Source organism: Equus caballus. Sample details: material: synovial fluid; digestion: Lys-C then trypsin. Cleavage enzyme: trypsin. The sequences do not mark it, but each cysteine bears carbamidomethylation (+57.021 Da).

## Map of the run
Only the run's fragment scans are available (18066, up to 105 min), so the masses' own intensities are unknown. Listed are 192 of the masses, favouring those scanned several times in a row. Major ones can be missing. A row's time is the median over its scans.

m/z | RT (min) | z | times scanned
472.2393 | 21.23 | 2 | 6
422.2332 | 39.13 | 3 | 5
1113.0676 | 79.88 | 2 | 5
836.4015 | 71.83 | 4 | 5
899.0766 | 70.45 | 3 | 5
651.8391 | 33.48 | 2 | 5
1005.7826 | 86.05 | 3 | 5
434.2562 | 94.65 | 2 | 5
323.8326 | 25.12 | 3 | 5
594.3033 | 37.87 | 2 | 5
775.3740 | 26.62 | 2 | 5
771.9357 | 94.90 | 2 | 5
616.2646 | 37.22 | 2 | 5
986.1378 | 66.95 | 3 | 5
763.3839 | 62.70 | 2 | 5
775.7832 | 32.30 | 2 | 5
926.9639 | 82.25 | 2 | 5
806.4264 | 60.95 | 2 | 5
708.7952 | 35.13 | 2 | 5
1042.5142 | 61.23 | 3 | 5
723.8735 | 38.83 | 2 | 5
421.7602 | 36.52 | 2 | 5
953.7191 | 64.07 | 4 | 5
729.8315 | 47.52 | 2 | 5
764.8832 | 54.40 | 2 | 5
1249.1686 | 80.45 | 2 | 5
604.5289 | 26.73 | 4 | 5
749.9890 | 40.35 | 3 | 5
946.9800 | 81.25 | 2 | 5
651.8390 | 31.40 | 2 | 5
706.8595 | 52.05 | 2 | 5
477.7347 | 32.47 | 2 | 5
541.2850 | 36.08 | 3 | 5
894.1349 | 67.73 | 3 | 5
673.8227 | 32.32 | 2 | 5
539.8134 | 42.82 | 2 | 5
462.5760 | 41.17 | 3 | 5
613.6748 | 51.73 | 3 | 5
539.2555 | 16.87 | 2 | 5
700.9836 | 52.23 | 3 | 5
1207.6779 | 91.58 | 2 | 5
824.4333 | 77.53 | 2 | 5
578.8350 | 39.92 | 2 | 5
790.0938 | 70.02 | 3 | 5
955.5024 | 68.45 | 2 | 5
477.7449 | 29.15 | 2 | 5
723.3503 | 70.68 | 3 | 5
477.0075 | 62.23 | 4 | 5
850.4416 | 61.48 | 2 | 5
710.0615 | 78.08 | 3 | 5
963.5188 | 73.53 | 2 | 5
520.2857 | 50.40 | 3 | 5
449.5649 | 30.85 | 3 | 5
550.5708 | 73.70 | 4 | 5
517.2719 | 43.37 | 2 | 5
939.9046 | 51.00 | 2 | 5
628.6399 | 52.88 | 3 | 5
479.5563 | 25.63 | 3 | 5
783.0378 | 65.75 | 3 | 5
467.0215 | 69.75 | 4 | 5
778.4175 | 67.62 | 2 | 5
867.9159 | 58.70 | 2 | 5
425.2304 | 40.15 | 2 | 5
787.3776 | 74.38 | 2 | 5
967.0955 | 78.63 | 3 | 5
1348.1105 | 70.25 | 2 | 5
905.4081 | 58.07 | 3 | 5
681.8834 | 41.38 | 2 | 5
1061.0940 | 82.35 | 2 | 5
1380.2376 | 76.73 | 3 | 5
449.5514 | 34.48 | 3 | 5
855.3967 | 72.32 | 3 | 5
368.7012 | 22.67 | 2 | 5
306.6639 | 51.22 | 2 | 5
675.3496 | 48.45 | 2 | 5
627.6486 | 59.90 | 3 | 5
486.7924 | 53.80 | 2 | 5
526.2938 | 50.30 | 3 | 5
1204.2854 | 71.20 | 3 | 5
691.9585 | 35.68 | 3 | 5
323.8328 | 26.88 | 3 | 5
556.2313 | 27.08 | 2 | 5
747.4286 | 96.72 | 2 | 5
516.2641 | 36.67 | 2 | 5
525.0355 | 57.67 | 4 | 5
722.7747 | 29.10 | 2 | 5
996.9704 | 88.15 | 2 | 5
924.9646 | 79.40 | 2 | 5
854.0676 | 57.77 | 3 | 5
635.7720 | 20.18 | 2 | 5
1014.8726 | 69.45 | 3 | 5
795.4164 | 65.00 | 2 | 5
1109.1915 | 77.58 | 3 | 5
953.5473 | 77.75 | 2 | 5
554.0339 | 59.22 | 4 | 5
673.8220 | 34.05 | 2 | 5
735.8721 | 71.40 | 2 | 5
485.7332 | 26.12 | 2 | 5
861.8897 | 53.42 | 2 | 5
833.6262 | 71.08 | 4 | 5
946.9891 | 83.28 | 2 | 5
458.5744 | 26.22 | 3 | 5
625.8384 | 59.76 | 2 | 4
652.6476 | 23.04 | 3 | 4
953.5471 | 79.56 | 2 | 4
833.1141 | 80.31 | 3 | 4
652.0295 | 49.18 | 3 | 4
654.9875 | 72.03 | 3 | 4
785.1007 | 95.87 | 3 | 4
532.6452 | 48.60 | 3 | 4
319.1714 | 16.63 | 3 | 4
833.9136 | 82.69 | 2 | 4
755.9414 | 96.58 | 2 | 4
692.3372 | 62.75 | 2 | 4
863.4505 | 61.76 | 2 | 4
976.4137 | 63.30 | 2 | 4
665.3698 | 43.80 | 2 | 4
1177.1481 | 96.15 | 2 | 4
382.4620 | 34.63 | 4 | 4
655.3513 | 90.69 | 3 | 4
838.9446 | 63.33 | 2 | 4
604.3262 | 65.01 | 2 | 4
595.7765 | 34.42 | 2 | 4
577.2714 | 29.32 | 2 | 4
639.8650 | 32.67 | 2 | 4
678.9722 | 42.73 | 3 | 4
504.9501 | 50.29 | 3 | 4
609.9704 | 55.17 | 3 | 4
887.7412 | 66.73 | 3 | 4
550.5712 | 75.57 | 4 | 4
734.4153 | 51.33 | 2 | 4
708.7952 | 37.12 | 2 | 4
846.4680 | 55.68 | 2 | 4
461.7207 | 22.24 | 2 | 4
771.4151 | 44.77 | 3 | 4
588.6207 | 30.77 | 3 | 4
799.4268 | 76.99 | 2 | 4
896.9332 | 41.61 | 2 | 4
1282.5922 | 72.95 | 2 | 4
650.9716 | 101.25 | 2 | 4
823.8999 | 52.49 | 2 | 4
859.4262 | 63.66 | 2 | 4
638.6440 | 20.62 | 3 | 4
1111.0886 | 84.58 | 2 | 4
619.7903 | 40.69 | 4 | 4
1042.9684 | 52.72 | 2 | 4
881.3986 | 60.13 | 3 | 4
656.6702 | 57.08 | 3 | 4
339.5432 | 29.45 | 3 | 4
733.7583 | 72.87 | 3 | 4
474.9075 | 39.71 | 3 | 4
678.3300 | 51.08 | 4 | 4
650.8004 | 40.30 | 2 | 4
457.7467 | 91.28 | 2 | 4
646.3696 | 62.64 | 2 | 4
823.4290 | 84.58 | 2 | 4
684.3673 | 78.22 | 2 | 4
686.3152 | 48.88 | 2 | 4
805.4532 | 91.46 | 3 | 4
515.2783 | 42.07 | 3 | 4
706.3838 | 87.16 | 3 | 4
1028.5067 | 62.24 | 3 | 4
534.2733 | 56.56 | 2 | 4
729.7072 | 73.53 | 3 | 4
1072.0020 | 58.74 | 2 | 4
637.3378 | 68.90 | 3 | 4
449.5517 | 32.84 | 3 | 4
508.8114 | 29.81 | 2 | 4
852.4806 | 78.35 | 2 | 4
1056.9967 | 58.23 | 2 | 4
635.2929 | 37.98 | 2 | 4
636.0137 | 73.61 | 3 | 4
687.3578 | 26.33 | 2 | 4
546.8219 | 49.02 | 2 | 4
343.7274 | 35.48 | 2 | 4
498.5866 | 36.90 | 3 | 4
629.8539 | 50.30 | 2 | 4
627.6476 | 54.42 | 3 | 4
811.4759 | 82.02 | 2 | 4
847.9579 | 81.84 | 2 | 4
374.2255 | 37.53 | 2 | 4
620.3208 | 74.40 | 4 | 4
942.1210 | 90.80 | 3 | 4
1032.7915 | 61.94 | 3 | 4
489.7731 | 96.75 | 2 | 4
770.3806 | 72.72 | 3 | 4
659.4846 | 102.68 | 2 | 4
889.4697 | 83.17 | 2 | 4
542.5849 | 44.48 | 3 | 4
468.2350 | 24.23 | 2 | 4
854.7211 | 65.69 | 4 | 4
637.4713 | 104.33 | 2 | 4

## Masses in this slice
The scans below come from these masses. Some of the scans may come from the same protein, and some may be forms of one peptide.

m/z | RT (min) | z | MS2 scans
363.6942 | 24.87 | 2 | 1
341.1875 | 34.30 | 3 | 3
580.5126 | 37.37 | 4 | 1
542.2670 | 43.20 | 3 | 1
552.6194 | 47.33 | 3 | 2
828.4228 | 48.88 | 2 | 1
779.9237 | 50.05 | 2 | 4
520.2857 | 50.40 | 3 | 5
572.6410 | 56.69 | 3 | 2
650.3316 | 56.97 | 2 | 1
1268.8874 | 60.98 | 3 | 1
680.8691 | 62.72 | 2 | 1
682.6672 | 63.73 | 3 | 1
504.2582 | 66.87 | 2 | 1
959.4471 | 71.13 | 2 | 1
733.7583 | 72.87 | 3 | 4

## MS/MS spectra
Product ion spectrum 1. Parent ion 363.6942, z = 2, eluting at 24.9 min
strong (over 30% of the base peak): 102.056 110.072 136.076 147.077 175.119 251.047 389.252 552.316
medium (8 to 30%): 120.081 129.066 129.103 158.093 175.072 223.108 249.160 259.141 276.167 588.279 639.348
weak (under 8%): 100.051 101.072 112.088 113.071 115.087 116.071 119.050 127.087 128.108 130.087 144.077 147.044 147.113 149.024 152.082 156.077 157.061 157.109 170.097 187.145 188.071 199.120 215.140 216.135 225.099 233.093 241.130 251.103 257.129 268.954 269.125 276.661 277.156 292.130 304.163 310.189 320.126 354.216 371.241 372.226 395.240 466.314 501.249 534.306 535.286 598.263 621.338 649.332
What each peak is: none made
What it could be: no peptide assigned

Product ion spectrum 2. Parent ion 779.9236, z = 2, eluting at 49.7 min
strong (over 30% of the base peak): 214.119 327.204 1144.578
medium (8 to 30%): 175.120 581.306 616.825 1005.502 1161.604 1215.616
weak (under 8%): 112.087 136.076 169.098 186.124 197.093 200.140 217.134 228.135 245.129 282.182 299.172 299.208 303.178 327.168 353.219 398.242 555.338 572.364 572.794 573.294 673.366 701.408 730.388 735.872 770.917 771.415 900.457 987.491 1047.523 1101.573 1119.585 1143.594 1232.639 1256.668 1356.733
What each peak is:
- imm. R-NH3, 112.087
- internal-AP, 169.098
- y_1, 175.120
- a_2, 186.124
- b_2-NH3, 197.093
- internal-NL-CO, 200.140
- b_2, 214.119
- internal-PF-CO, 217.134
- internal-NL, 228.135
- internal-PF, 245.129
- internal-LAP, 282.182
- internal-NLA, 299.172
- a_3, 299.208
- y_2, 303.178
- b_3, 327.204
- b_4, 398.242
- y_4-NH3, 555.338
- y_4, 572.364
- y_9-NH3++, 572.794
- y_9++, 581.306
- y_10++, 616.825
- y_11++, 673.366
- y_5, 701.408
- y_12++, 730.388
- precursor-H2O++, 770.917
- precursor-NH3++, 771.415
- y_7-NH3, 900.457
- y_8-NH3, 1047.523
- y_9-H2O, 1143.594
- y_9-NH3, 1144.578
- y_9, 1161.604
- y_10-NH3, 1215.616
- y_10, 1232.639
- b_11, 1256.668
What it could be:
  VNLAPFSEELRQR [almost certain, 99%]

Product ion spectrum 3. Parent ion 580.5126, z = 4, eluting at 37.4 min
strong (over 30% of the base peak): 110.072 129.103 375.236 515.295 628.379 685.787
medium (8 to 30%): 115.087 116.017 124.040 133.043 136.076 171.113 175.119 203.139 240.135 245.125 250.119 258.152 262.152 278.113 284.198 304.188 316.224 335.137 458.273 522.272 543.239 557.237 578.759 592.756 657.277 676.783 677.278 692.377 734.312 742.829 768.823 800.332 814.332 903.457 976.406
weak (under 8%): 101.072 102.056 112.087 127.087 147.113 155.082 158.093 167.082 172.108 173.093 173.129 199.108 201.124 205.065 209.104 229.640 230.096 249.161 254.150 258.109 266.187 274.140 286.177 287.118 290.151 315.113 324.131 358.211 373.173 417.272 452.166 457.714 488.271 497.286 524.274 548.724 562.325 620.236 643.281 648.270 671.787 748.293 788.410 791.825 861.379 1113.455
What each peak is:
- imm. Q, 101.072
- imm. E, 102.056
- imm. H, 110.072
- imm. R-NH3, 112.087
- imm. C(cam), 133.043
- y_1-NH3, 158.093
- y_1, 175.119
- b_2-H2O, 240.135
- y_2-NH3, 245.125
- internal-AEG, 258.109
- y_5-CH4SO++, 258.152
- y_2, 262.152
- y_5++, 290.151
- internal-GPC, 315.113
- internal-DHA, 324.131
- y_3-NH3, 358.211
- b_3, 373.173
- y_3, 375.236
- y_4-CH4SO, 458.273
- y_5-CH4SO, 515.295
- y_4, 522.272
- b_9-NH3++, 548.724
- b_9++, 557.237
- b_10++, 592.756
- b_5, 620.236
- y_6-CH4SO, 628.379
- b_11-H2O++, 648.270
- b_11++, 657.277
- b_12-H2O++, 676.783
- b_12-NH3++, 677.278
- b_12++, 685.787
- y_6, 692.377
- b_13++, 734.312
- b_6, 748.293
- y_7-CH4SO, 788.410
- b_14++, 814.332
- b_7, 861.379
- b_8, 976.406
What it could be:
  KEDSCQLDHAEGPCLGM[Oxidation]ISR [almost certain, 99%]

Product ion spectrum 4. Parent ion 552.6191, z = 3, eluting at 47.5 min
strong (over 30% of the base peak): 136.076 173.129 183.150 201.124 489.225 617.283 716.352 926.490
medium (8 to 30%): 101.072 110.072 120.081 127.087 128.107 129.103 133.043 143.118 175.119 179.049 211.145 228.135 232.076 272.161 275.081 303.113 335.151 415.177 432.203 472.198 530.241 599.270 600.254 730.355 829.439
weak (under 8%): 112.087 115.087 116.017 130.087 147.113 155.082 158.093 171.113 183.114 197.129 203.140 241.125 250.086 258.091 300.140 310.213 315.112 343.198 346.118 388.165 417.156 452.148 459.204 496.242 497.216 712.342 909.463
What each peak is:
- imm. Q, 101.072
- imm. R-NH3, 112.087
- internal-GP-CO, 127.087
- imm. C(cam), 133.043
- internal-VA-CO, 143.118
- internal-GP, 155.082
- y_1-NH3, 158.093
- internal-VA, 171.113
- a_2, 173.129
- y_1, 175.119
- b_2-H2O, 183.114
- internal-LP-CO, 183.150
- b_2, 201.124
- internal-LP, 211.145
- internal-NL, 228.135
- internal-AC, 232.076
- internal-PC, 258.091
- b_3, 272.161
- internal-CN, 275.081
- internal-AAC, 303.113
- internal-PIV, 310.213
- internal-GPC, 315.112
- y_2, 335.151
- b_4, 343.198
- internal-ACN, 346.118
- internal-CNL, 388.165
- y_3-NH3, 415.177
- internal-AACN, 417.156
- y_3, 432.203
- internal-ACNL, 459.204
- y_4-NH3, 472.198
- y_4, 489.225
- b_7-H2O, 712.342
- y_6, 716.352
- b_7, 730.355
- y_7, 829.439
- y_8-NH3, 909.463
- y_8, 926.490
What it could be:
  TVAACNLPIVQGPCR [almost certain, 99%]

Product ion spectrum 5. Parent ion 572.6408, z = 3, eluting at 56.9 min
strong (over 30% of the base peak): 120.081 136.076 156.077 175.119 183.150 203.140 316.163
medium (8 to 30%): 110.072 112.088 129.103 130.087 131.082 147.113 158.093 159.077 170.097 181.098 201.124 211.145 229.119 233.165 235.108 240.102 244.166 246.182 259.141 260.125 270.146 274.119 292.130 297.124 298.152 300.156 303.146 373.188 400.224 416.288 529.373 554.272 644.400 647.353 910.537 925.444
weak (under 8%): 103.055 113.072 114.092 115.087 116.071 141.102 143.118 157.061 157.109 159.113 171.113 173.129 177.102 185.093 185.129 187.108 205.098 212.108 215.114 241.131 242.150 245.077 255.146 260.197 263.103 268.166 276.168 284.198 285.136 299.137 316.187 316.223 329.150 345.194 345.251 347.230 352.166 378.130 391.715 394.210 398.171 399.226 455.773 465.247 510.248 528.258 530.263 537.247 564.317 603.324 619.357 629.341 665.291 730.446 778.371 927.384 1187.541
What each peak is:
- imm. R-NH3, 112.088
- imm. F, 120.081
- y_1-H2O, 129.103
- y_1-NH3, 130.087
- imm. Y, 136.076
- y_1, 147.113
- y_3++, 173.129
- a_2, 233.165
- y_2, 246.182
- internal-IAV, 284.198
- internal-DIA, 300.156
- y_3, 345.251
- internal-DFD, 378.130
- internal-DIAV, 399.226
- y_4, 416.288
- y_5, 529.373
- a_5, 619.357
- b_5-H2O, 629.341
- y_6, 644.400
- b_5, 647.353
- b_7, 925.444
- b_9, 1187.541
What it could be:
  FIRETYDFDIAVVK [almost certain, 99%]

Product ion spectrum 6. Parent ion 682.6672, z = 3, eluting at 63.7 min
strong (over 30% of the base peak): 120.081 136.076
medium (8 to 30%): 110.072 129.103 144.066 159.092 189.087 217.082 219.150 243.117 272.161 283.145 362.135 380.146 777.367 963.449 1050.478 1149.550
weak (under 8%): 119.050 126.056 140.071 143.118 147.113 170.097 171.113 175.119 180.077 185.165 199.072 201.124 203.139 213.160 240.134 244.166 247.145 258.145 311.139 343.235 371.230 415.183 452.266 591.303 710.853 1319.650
What each peak is:
- imm. F, 120.081
- y_1-H2O, 129.103
- imm. Y, 136.076
- internal-GI-CO, 143.118
- y_1, 147.113
- imm. W, 159.092
- internal-GI, 171.113
- internal-IV-CO, 185.165
- a_2, 189.087
- b_2-H2O, 199.072
- internal-VT, 201.124
- internal-IV, 213.160
- b_2, 217.082
- internal-FV-CO, 219.150
- internal-VTG-H2O, 240.134
- internal-FV, 247.145
- internal-VTG, 258.145
- internal-TGI, 272.161
- internal-YF-CO, 283.145
- internal-YF, 311.139
- b_3-H2O, 362.135
- internal-VTGI, 371.230
- b_3, 380.146
- y_5, 591.303
- y_13++, 710.853
- y_7, 777.367
- y_8, 963.449
- y_9, 1050.478
- y_10, 1149.550
- y_12, 1319.650
What it could be:
  DTYFVTGIVSWGEGCARK [almost certain, 99%]

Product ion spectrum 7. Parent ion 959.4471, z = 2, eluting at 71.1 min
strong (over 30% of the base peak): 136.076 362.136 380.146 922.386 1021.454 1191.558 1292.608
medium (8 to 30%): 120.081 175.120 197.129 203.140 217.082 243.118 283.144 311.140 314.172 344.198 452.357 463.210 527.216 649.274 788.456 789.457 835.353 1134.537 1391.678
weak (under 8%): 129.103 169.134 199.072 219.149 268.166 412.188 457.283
Compared with scan 6, the neutral mass is about 128.10 Da lighter. Shared peaks include that scan's b_2 and b_3. Moved by the same mass: that scan's y_5 to 463.210 (y_4 here), y_7 to 649.274 (y_6 here), y_8 to 835.353 (y_7 here), y_9 to 922.386 (y_8 here), y_10 to 1021.454 (y_9 here).
What each peak is:
- imm. F, 120.081
- imm. Y, 136.076
- y_1, 175.120
- b_2-H2O, 199.072
- b_2, 217.082
- internal-YF-CO, 283.144
- internal-YF, 311.140
- b_3-H2O, 362.136
- b_3, 380.146
- internal-TYF, 412.188
- y_4, 463.210
- b_4, 527.216
- y_6, 649.274
- y_7, 835.353
- y_8, 922.386
- y_9, 1021.454
- y_10, 1134.537
- y_11, 1191.558
- y_12, 1292.608
- y_13, 1391.678
What it could be:
  DTYFVTGIVSWGEGCAR [almost certain, 99%]

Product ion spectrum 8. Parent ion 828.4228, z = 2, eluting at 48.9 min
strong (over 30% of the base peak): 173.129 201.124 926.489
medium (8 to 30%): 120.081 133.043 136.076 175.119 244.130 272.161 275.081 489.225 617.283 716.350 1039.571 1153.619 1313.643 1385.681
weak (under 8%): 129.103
Same neutral mass as scan 4, in a different charge state. Recurring here: scan 4's b_2, b_3, y_1, y_4, y_6 and y_8.
What each peak is:
- imm. C(cam), 133.043
- a_2, 173.129
- y_1, 175.119
- b_2, 201.124
- b_3, 272.161
- internal-CN, 275.081
- y_4, 489.225
- y_6, 716.350
- y_8, 926.489
- b_10, 1039.571
- y_10, 1153.619
- y_11, 1313.643
What it could be:
  TVAACNLPIVQGPCR [almost certain, 99%]

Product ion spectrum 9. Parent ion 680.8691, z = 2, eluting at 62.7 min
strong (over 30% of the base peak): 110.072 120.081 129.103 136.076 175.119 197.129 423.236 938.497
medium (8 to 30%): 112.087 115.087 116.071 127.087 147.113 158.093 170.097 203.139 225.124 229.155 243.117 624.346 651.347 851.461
What each peak is:
- imm. R-NH3, 112.087
- imm. F, 120.081
- y_1-NH3, 158.093
- y_1, 175.119
- a_2, 197.129
- b_2, 225.124
- y_3, 423.236
- y_5, 651.347
- y_7, 851.461
- b_8, 938.497
What it could be:
  [Gln->pyro-Glu]-QLRESLLDTFR [highly likely, 85%]
  anything else [less likely, 15%]

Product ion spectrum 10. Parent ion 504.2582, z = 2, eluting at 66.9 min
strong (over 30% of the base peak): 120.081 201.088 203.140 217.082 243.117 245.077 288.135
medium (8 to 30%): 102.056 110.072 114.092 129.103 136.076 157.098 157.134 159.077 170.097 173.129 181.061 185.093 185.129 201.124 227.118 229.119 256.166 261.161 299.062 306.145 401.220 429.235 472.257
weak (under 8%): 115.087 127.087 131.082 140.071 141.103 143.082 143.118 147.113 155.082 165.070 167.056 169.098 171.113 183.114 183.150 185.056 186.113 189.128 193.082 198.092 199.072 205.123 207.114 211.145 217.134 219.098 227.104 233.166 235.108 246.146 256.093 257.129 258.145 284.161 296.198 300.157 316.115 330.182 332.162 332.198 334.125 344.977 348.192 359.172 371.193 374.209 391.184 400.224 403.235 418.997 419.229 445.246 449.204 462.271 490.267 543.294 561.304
What each peak is:
- imm. E, 102.056
- imm. F, 120.081
- a_2, 131.082
- b_2, 159.077
- y_2-H2O, 201.088
- y_2, 219.098
- internal-LAA, 256.166
- b_3-H2O, 288.135
- internal-AID, 300.157
- b_3, 306.145
- y_3-H2O, 316.115
- internal-SFL-H2O, 330.182
- internal-FLA, 332.198
- y_3, 334.125
- internal-SFL, 348.192
- internal-AAID, 371.193
- b_4-H2O, 401.220
- internal-FLAA, 403.235
- b_4, 419.229
- a_5, 462.271
- b_5-H2O, 472.257
- b_5, 490.267
- b_6-H2O, 543.294
- b_6, 561.304
What it could be:
  ASFLAAIDEA [almost certain, 99%]

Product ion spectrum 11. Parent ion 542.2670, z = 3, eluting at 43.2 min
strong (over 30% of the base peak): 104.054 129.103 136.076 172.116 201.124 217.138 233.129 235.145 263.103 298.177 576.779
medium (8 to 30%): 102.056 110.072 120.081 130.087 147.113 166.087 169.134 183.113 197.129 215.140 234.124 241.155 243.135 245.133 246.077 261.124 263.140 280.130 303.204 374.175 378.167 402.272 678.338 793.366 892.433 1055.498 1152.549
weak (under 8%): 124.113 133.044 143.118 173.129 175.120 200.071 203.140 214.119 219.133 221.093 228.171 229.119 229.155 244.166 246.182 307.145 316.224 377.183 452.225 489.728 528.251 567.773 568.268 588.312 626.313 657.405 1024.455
What each peak is:
- imm. E, 102.056
- imm. M, 104.054
- y_1-H2O, 129.103
- y_1-NH3, 130.087
- imm. C(cam), 133.044
- imm. Y, 136.076
- y_1, 147.113
- internal-VP-CO, 169.134
- internal-VP, 197.129
- internal-EV-CO, 201.124
- internal-LE-CO, 215.140
- a_2, 217.138
- internal-EV, 229.119
- internal-PY-CO, 233.129
- internal-YV-CO, 235.145
- internal-LE, 243.135
- b_2, 245.133
- internal-PY, 261.124
- internal-YV, 263.140
- y_2, 307.145
- b_3, 374.175
- internal-YVD, 378.167
- y_8++, 528.251
- y_9-H2O++, 567.773
- y_9-NH3++, 568.268
- y_9++, 576.779
- y_10++, 626.313
- y_5, 678.338
- y_6, 793.366
- y_7, 892.433
- y_8, 1055.498
- y_9, 1152.549
What it could be:
  MLEVPYVDRNTCK [almost certain, 99%]

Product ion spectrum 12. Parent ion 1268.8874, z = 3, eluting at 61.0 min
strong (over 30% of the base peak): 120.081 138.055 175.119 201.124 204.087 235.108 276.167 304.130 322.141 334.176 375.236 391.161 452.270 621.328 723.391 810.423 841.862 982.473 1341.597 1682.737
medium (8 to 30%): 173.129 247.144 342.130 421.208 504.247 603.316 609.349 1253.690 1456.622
What each peak is:
- imm. F, 120.081
- a_2, 173.129
- y_1, 175.119
- b_2, 201.124
- internal-SF, 235.108
- internal-FV, 247.144
- y_2, 276.167
- internal-SSF-H2O, 304.130
- internal-SSF, 322.141
- internal-SFV, 334.176
- internal-PED, 342.130
- y_3, 375.236
- internal-SSFV, 421.208
- b_5-H2O, 504.247
- b_6-H2O, 603.316
- y_5, 609.349
- b_6, 621.328
- y_7, 723.391
- y_8, 810.423
- y_16++, 841.862
- y_10, 982.473
- y_13, 1341.597
- y_14, 1456.622
- y_16, 1682.737
What it could be:
  LSSSFVITQNMFCAGYDSNPEDACQGDSGGPHVTR [highly likely, 90%]

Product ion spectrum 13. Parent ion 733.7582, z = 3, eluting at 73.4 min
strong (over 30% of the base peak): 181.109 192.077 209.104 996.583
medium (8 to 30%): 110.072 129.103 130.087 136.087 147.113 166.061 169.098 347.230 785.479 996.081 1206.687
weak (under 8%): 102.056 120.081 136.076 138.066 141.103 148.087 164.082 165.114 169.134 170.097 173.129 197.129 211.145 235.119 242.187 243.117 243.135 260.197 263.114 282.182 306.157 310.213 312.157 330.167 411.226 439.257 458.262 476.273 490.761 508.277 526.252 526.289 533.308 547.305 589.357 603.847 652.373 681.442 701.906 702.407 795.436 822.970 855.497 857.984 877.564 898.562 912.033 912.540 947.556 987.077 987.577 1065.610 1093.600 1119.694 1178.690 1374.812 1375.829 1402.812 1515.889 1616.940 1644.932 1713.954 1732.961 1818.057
What each peak is:
- imm. E, 102.056
- imm. H, 110.072
- y_1-H2O, 129.103
- y_1-NH3, 130.087
- internal-PA-CO, 141.103
- y_1, 147.113
- y_3-H2O++, 165.114
- internal-PA, 169.098
- internal-PV-CO, 169.134
- a_2, 181.109
- internal-PV, 197.129
- b_2, 209.104
- internal-LP, 211.145
- internal-HP, 235.119
- y_2-H2O, 242.187
- internal-LE, 243.135
- y_2, 260.197
- internal-PAL, 282.182
- b_3, 306.157
- internal-LPV, 310.213
- internal-LES-H2O, 312.157
- internal-LES, 330.167
- y_3, 347.230
- internal-PALE, 411.226
- internal-PVLE, 439.257
- y_4-H2O, 458.262
- y_4, 476.273
- internal-PALED, 526.252
- internal-PVLES, 526.289
- y_5, 589.357
- y_7, 785.479
- y_15++, 855.497
- y_8, 898.562
- y_16++, 912.033
- y_16++ iso1, 912.540
- y_17++, 947.556
- y_18-H2O++, 987.077
- y_18-NH3++, 987.577
- y_18++, 996.081
- y_18++ iso1, 996.583
What it could be:
  AHPALEDLRQGLLPVLESLK [almost certain, 99%]

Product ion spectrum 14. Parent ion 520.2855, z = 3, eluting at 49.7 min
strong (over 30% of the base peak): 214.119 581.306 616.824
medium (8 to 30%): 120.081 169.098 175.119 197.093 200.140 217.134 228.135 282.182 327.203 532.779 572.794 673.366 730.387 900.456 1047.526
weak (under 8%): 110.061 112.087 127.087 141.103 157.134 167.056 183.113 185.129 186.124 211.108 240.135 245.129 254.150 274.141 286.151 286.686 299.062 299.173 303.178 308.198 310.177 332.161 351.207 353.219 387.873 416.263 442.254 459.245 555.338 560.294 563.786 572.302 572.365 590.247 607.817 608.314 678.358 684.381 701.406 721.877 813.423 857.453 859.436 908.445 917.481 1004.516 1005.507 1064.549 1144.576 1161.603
Same neutral mass as scan 2, at another charge and at about the same time. Recurring here: that scan's y_2, y_4, y_5, y_9, y_9++, y_10++, y_11++ and y_12++.
What each peak is:
- imm. R-NH3, 112.087
- imm. F, 120.081
- internal-AP-CO, 141.103
- internal-LA-CO, 157.134
- internal-AP, 169.098
- y_1, 175.119
- internal-LA, 185.129
- a_2, 186.124
- b_2-NH3, 197.093
- internal-NL-CO, 200.140
- b_2, 214.119
- internal-PF-CO, 217.134
- internal-NL, 228.135
- internal-PF, 245.129
- internal-LAP, 282.182
- y_2-NH3, 286.151
- y_4++, 286.686
- internal-NLA, 299.173
- y_2, 303.178
- b_3-NH3, 310.177
- b_3, 327.203
- internal-PFS, 332.161
- y_5++, 351.207
- y_3-NH3, 442.254
- y_7++, 459.245
- y_8++, 532.779
- y_4-NH3, 555.338
- y_9-H2O++, 572.302
- y_4, 572.365
- y_9-NH3++, 572.794
- y_9++, 581.306
- internal-PFSEE, 590.247
- y_10-H2O++, 607.817
- y_10-NH3++, 608.314
- y_10++, 616.824
- y_11++, 673.366
- y_5-NH3, 684.381
- y_5, 701.406
- y_12-NH3++, 721.877
- y_12++, 730.387
- y_6-NH3, 813.423
- y_7-NH3, 900.456
- y_7, 917.481
- y_8-NH3, 1047.526
- y_8, 1064.549
- y_9-NH3, 1144.576
- y_9, 1161.603
What it could be:
  VNLAPFSEELRQR [almost certain, 99%]

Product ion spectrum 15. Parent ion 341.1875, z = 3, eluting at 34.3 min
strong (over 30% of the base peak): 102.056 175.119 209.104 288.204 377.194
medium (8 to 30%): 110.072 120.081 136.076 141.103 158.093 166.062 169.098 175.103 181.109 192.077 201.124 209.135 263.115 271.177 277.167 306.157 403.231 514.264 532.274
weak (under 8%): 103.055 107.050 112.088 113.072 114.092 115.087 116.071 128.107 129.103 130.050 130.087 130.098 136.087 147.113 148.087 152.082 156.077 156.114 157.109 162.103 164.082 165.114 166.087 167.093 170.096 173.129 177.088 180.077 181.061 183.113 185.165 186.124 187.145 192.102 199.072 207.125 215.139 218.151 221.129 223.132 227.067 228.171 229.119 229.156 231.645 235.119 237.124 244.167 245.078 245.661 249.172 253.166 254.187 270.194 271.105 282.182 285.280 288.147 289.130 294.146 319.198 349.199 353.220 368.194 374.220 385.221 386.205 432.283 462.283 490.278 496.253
What each peak is:
- imm. E, 102.056
- imm. H, 110.072
- imm. R-NH3, 112.088
- internal-PA-CO, 141.103
- y_1-H2O, 157.109
- y_1-NH3, 158.093
- internal-PA, 169.098
- y_1, 175.119
- a_2, 181.109
- internal-DL-CO, 201.124
- internal-HP-CO, 207.125
- b_2, 209.104
- internal-ED-H2O, 227.067
- internal-DL, 229.119
- internal-HP, 235.119
- internal-ED, 245.078
- y_2-H2O, 270.194
- y_2-NH3, 271.177
- internal-PAL, 282.182
- b_3-H2O, 288.147
- y_2, 288.204
- b_3, 306.157
- a_4, 349.199
- b_4, 377.194
- y_3-H2O, 385.221
- y_3-NH3, 386.205
- y_3, 403.231
- a_5, 462.283
- b_5, 490.278
- y_4-H2O, 514.264
- y_4, 532.274
What it could be:
  AHPALEDLR [almost certain, 99%]

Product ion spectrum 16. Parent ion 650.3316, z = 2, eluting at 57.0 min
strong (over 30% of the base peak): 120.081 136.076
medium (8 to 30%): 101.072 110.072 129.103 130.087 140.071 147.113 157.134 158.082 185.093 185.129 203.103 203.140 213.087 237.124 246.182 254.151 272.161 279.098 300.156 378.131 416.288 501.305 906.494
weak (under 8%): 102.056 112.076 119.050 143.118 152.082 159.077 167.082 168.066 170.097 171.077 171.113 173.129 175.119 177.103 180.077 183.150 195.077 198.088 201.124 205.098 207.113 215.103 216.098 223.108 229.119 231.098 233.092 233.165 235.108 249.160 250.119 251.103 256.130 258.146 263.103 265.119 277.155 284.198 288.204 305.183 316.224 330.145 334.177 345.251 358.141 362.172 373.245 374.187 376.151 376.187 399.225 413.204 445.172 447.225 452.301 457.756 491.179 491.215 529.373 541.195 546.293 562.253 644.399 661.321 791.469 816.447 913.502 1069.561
Compared with scan 5, this peptide measures about 416.25 Da lighter. Shared peaks include that scan's y_1, y_2, y_3, y_4, y_5 and y_6. Shifted by that mass: that scan's b_5 to 231.098 (b_2 here).
What each peak is:
- a_1, 102.056
- imm. F, 120.081
- y_1-H2O, 129.103
- y_1-NH3, 130.087
- imm. Y, 136.076
- y_1, 147.113
- a_2, 203.103
- b_2-H2O, 213.087
- b_2, 231.098
- y_2, 246.182
- internal-IAV, 284.198
- internal-DIA, 300.156
- y_3, 345.251
- b_3-H2O, 376.151
- internal-FDI, 376.187
- internal-DFD, 378.131
- internal-DIAV, 399.225
- y_4, 416.288
- internal-FDIA, 447.225
- b_4-H2O, 491.179
- internal-DFDI, 491.215
- y_5, 529.373
- internal-YDFD, 541.195
- y_6, 644.399
- y_7, 791.469
- y_8, 906.494
- y_9, 1069.561
What it could be:
  ETYDFDIAVVK [almost certain, 99%]
Probable second peptide in the scan: AISLPSLDPVSAK [z=2] - b_2 185.129, b_3 272.161, y_3 305.183, y_5 501.305, y_8 816.447, y_9 913.502

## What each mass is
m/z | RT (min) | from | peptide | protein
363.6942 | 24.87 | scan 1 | not assigned | -
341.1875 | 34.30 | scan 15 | AHPALEDLR | APOA1
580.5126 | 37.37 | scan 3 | KEDSCQLDHAEGPCLGM[Oxidation]ISR | AMBP
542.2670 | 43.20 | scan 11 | MLEVPYVDRNTCK | F10
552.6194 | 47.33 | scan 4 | TVAACNLPIVQGPCR | AMBP
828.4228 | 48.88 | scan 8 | TVAACNLPIVQGPCR | AMBP
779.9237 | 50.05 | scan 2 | VNLAPFSEELRQR | APOA1
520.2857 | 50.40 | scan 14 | VNLAPFSEELRQR | APOA1
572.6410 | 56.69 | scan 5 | FIRETYDFDIAVVK | F10
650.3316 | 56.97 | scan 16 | ETYDFDIAVVK | F10
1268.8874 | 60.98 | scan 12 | LSSSFVITQNMFCAGYDSNPEDACQGDSGGPHVTR | F10
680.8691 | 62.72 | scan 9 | [Gln->pyro-Glu]-QLRESLLDTFR | AMBP
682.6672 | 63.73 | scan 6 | DTYFVTGIVSWGEGCARK | F10
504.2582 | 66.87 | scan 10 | ASFLAAIDEA | APOA1
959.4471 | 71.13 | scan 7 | DTYFVTGIVSWGEGCAR | F10
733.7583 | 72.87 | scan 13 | AHPALEDLRQGLLPVLESLK | APOA1

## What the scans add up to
- Scans 2, 10, 13, 14 and 15: 4 peptides of Apolipoprotein A-I (APOA1, A0A9L0RR06). These scans cover residues 169-181 and 215-244 of its 251 residues.
- Scans 3, 4, 8 and 9: 3 peptides of Protein AMBP (AMBP, A0A5F5PEG5). These scans cover residues 156-166, 227-246 and 283-297 of its 352 residues.
- Scans 5, 6, 7, 11, 12 and 16: 6 peptides of Coagulation factor X (F10, F6TDH5). These scans cover residues 315-328, 380-427 and 430-447 of its 485 residues.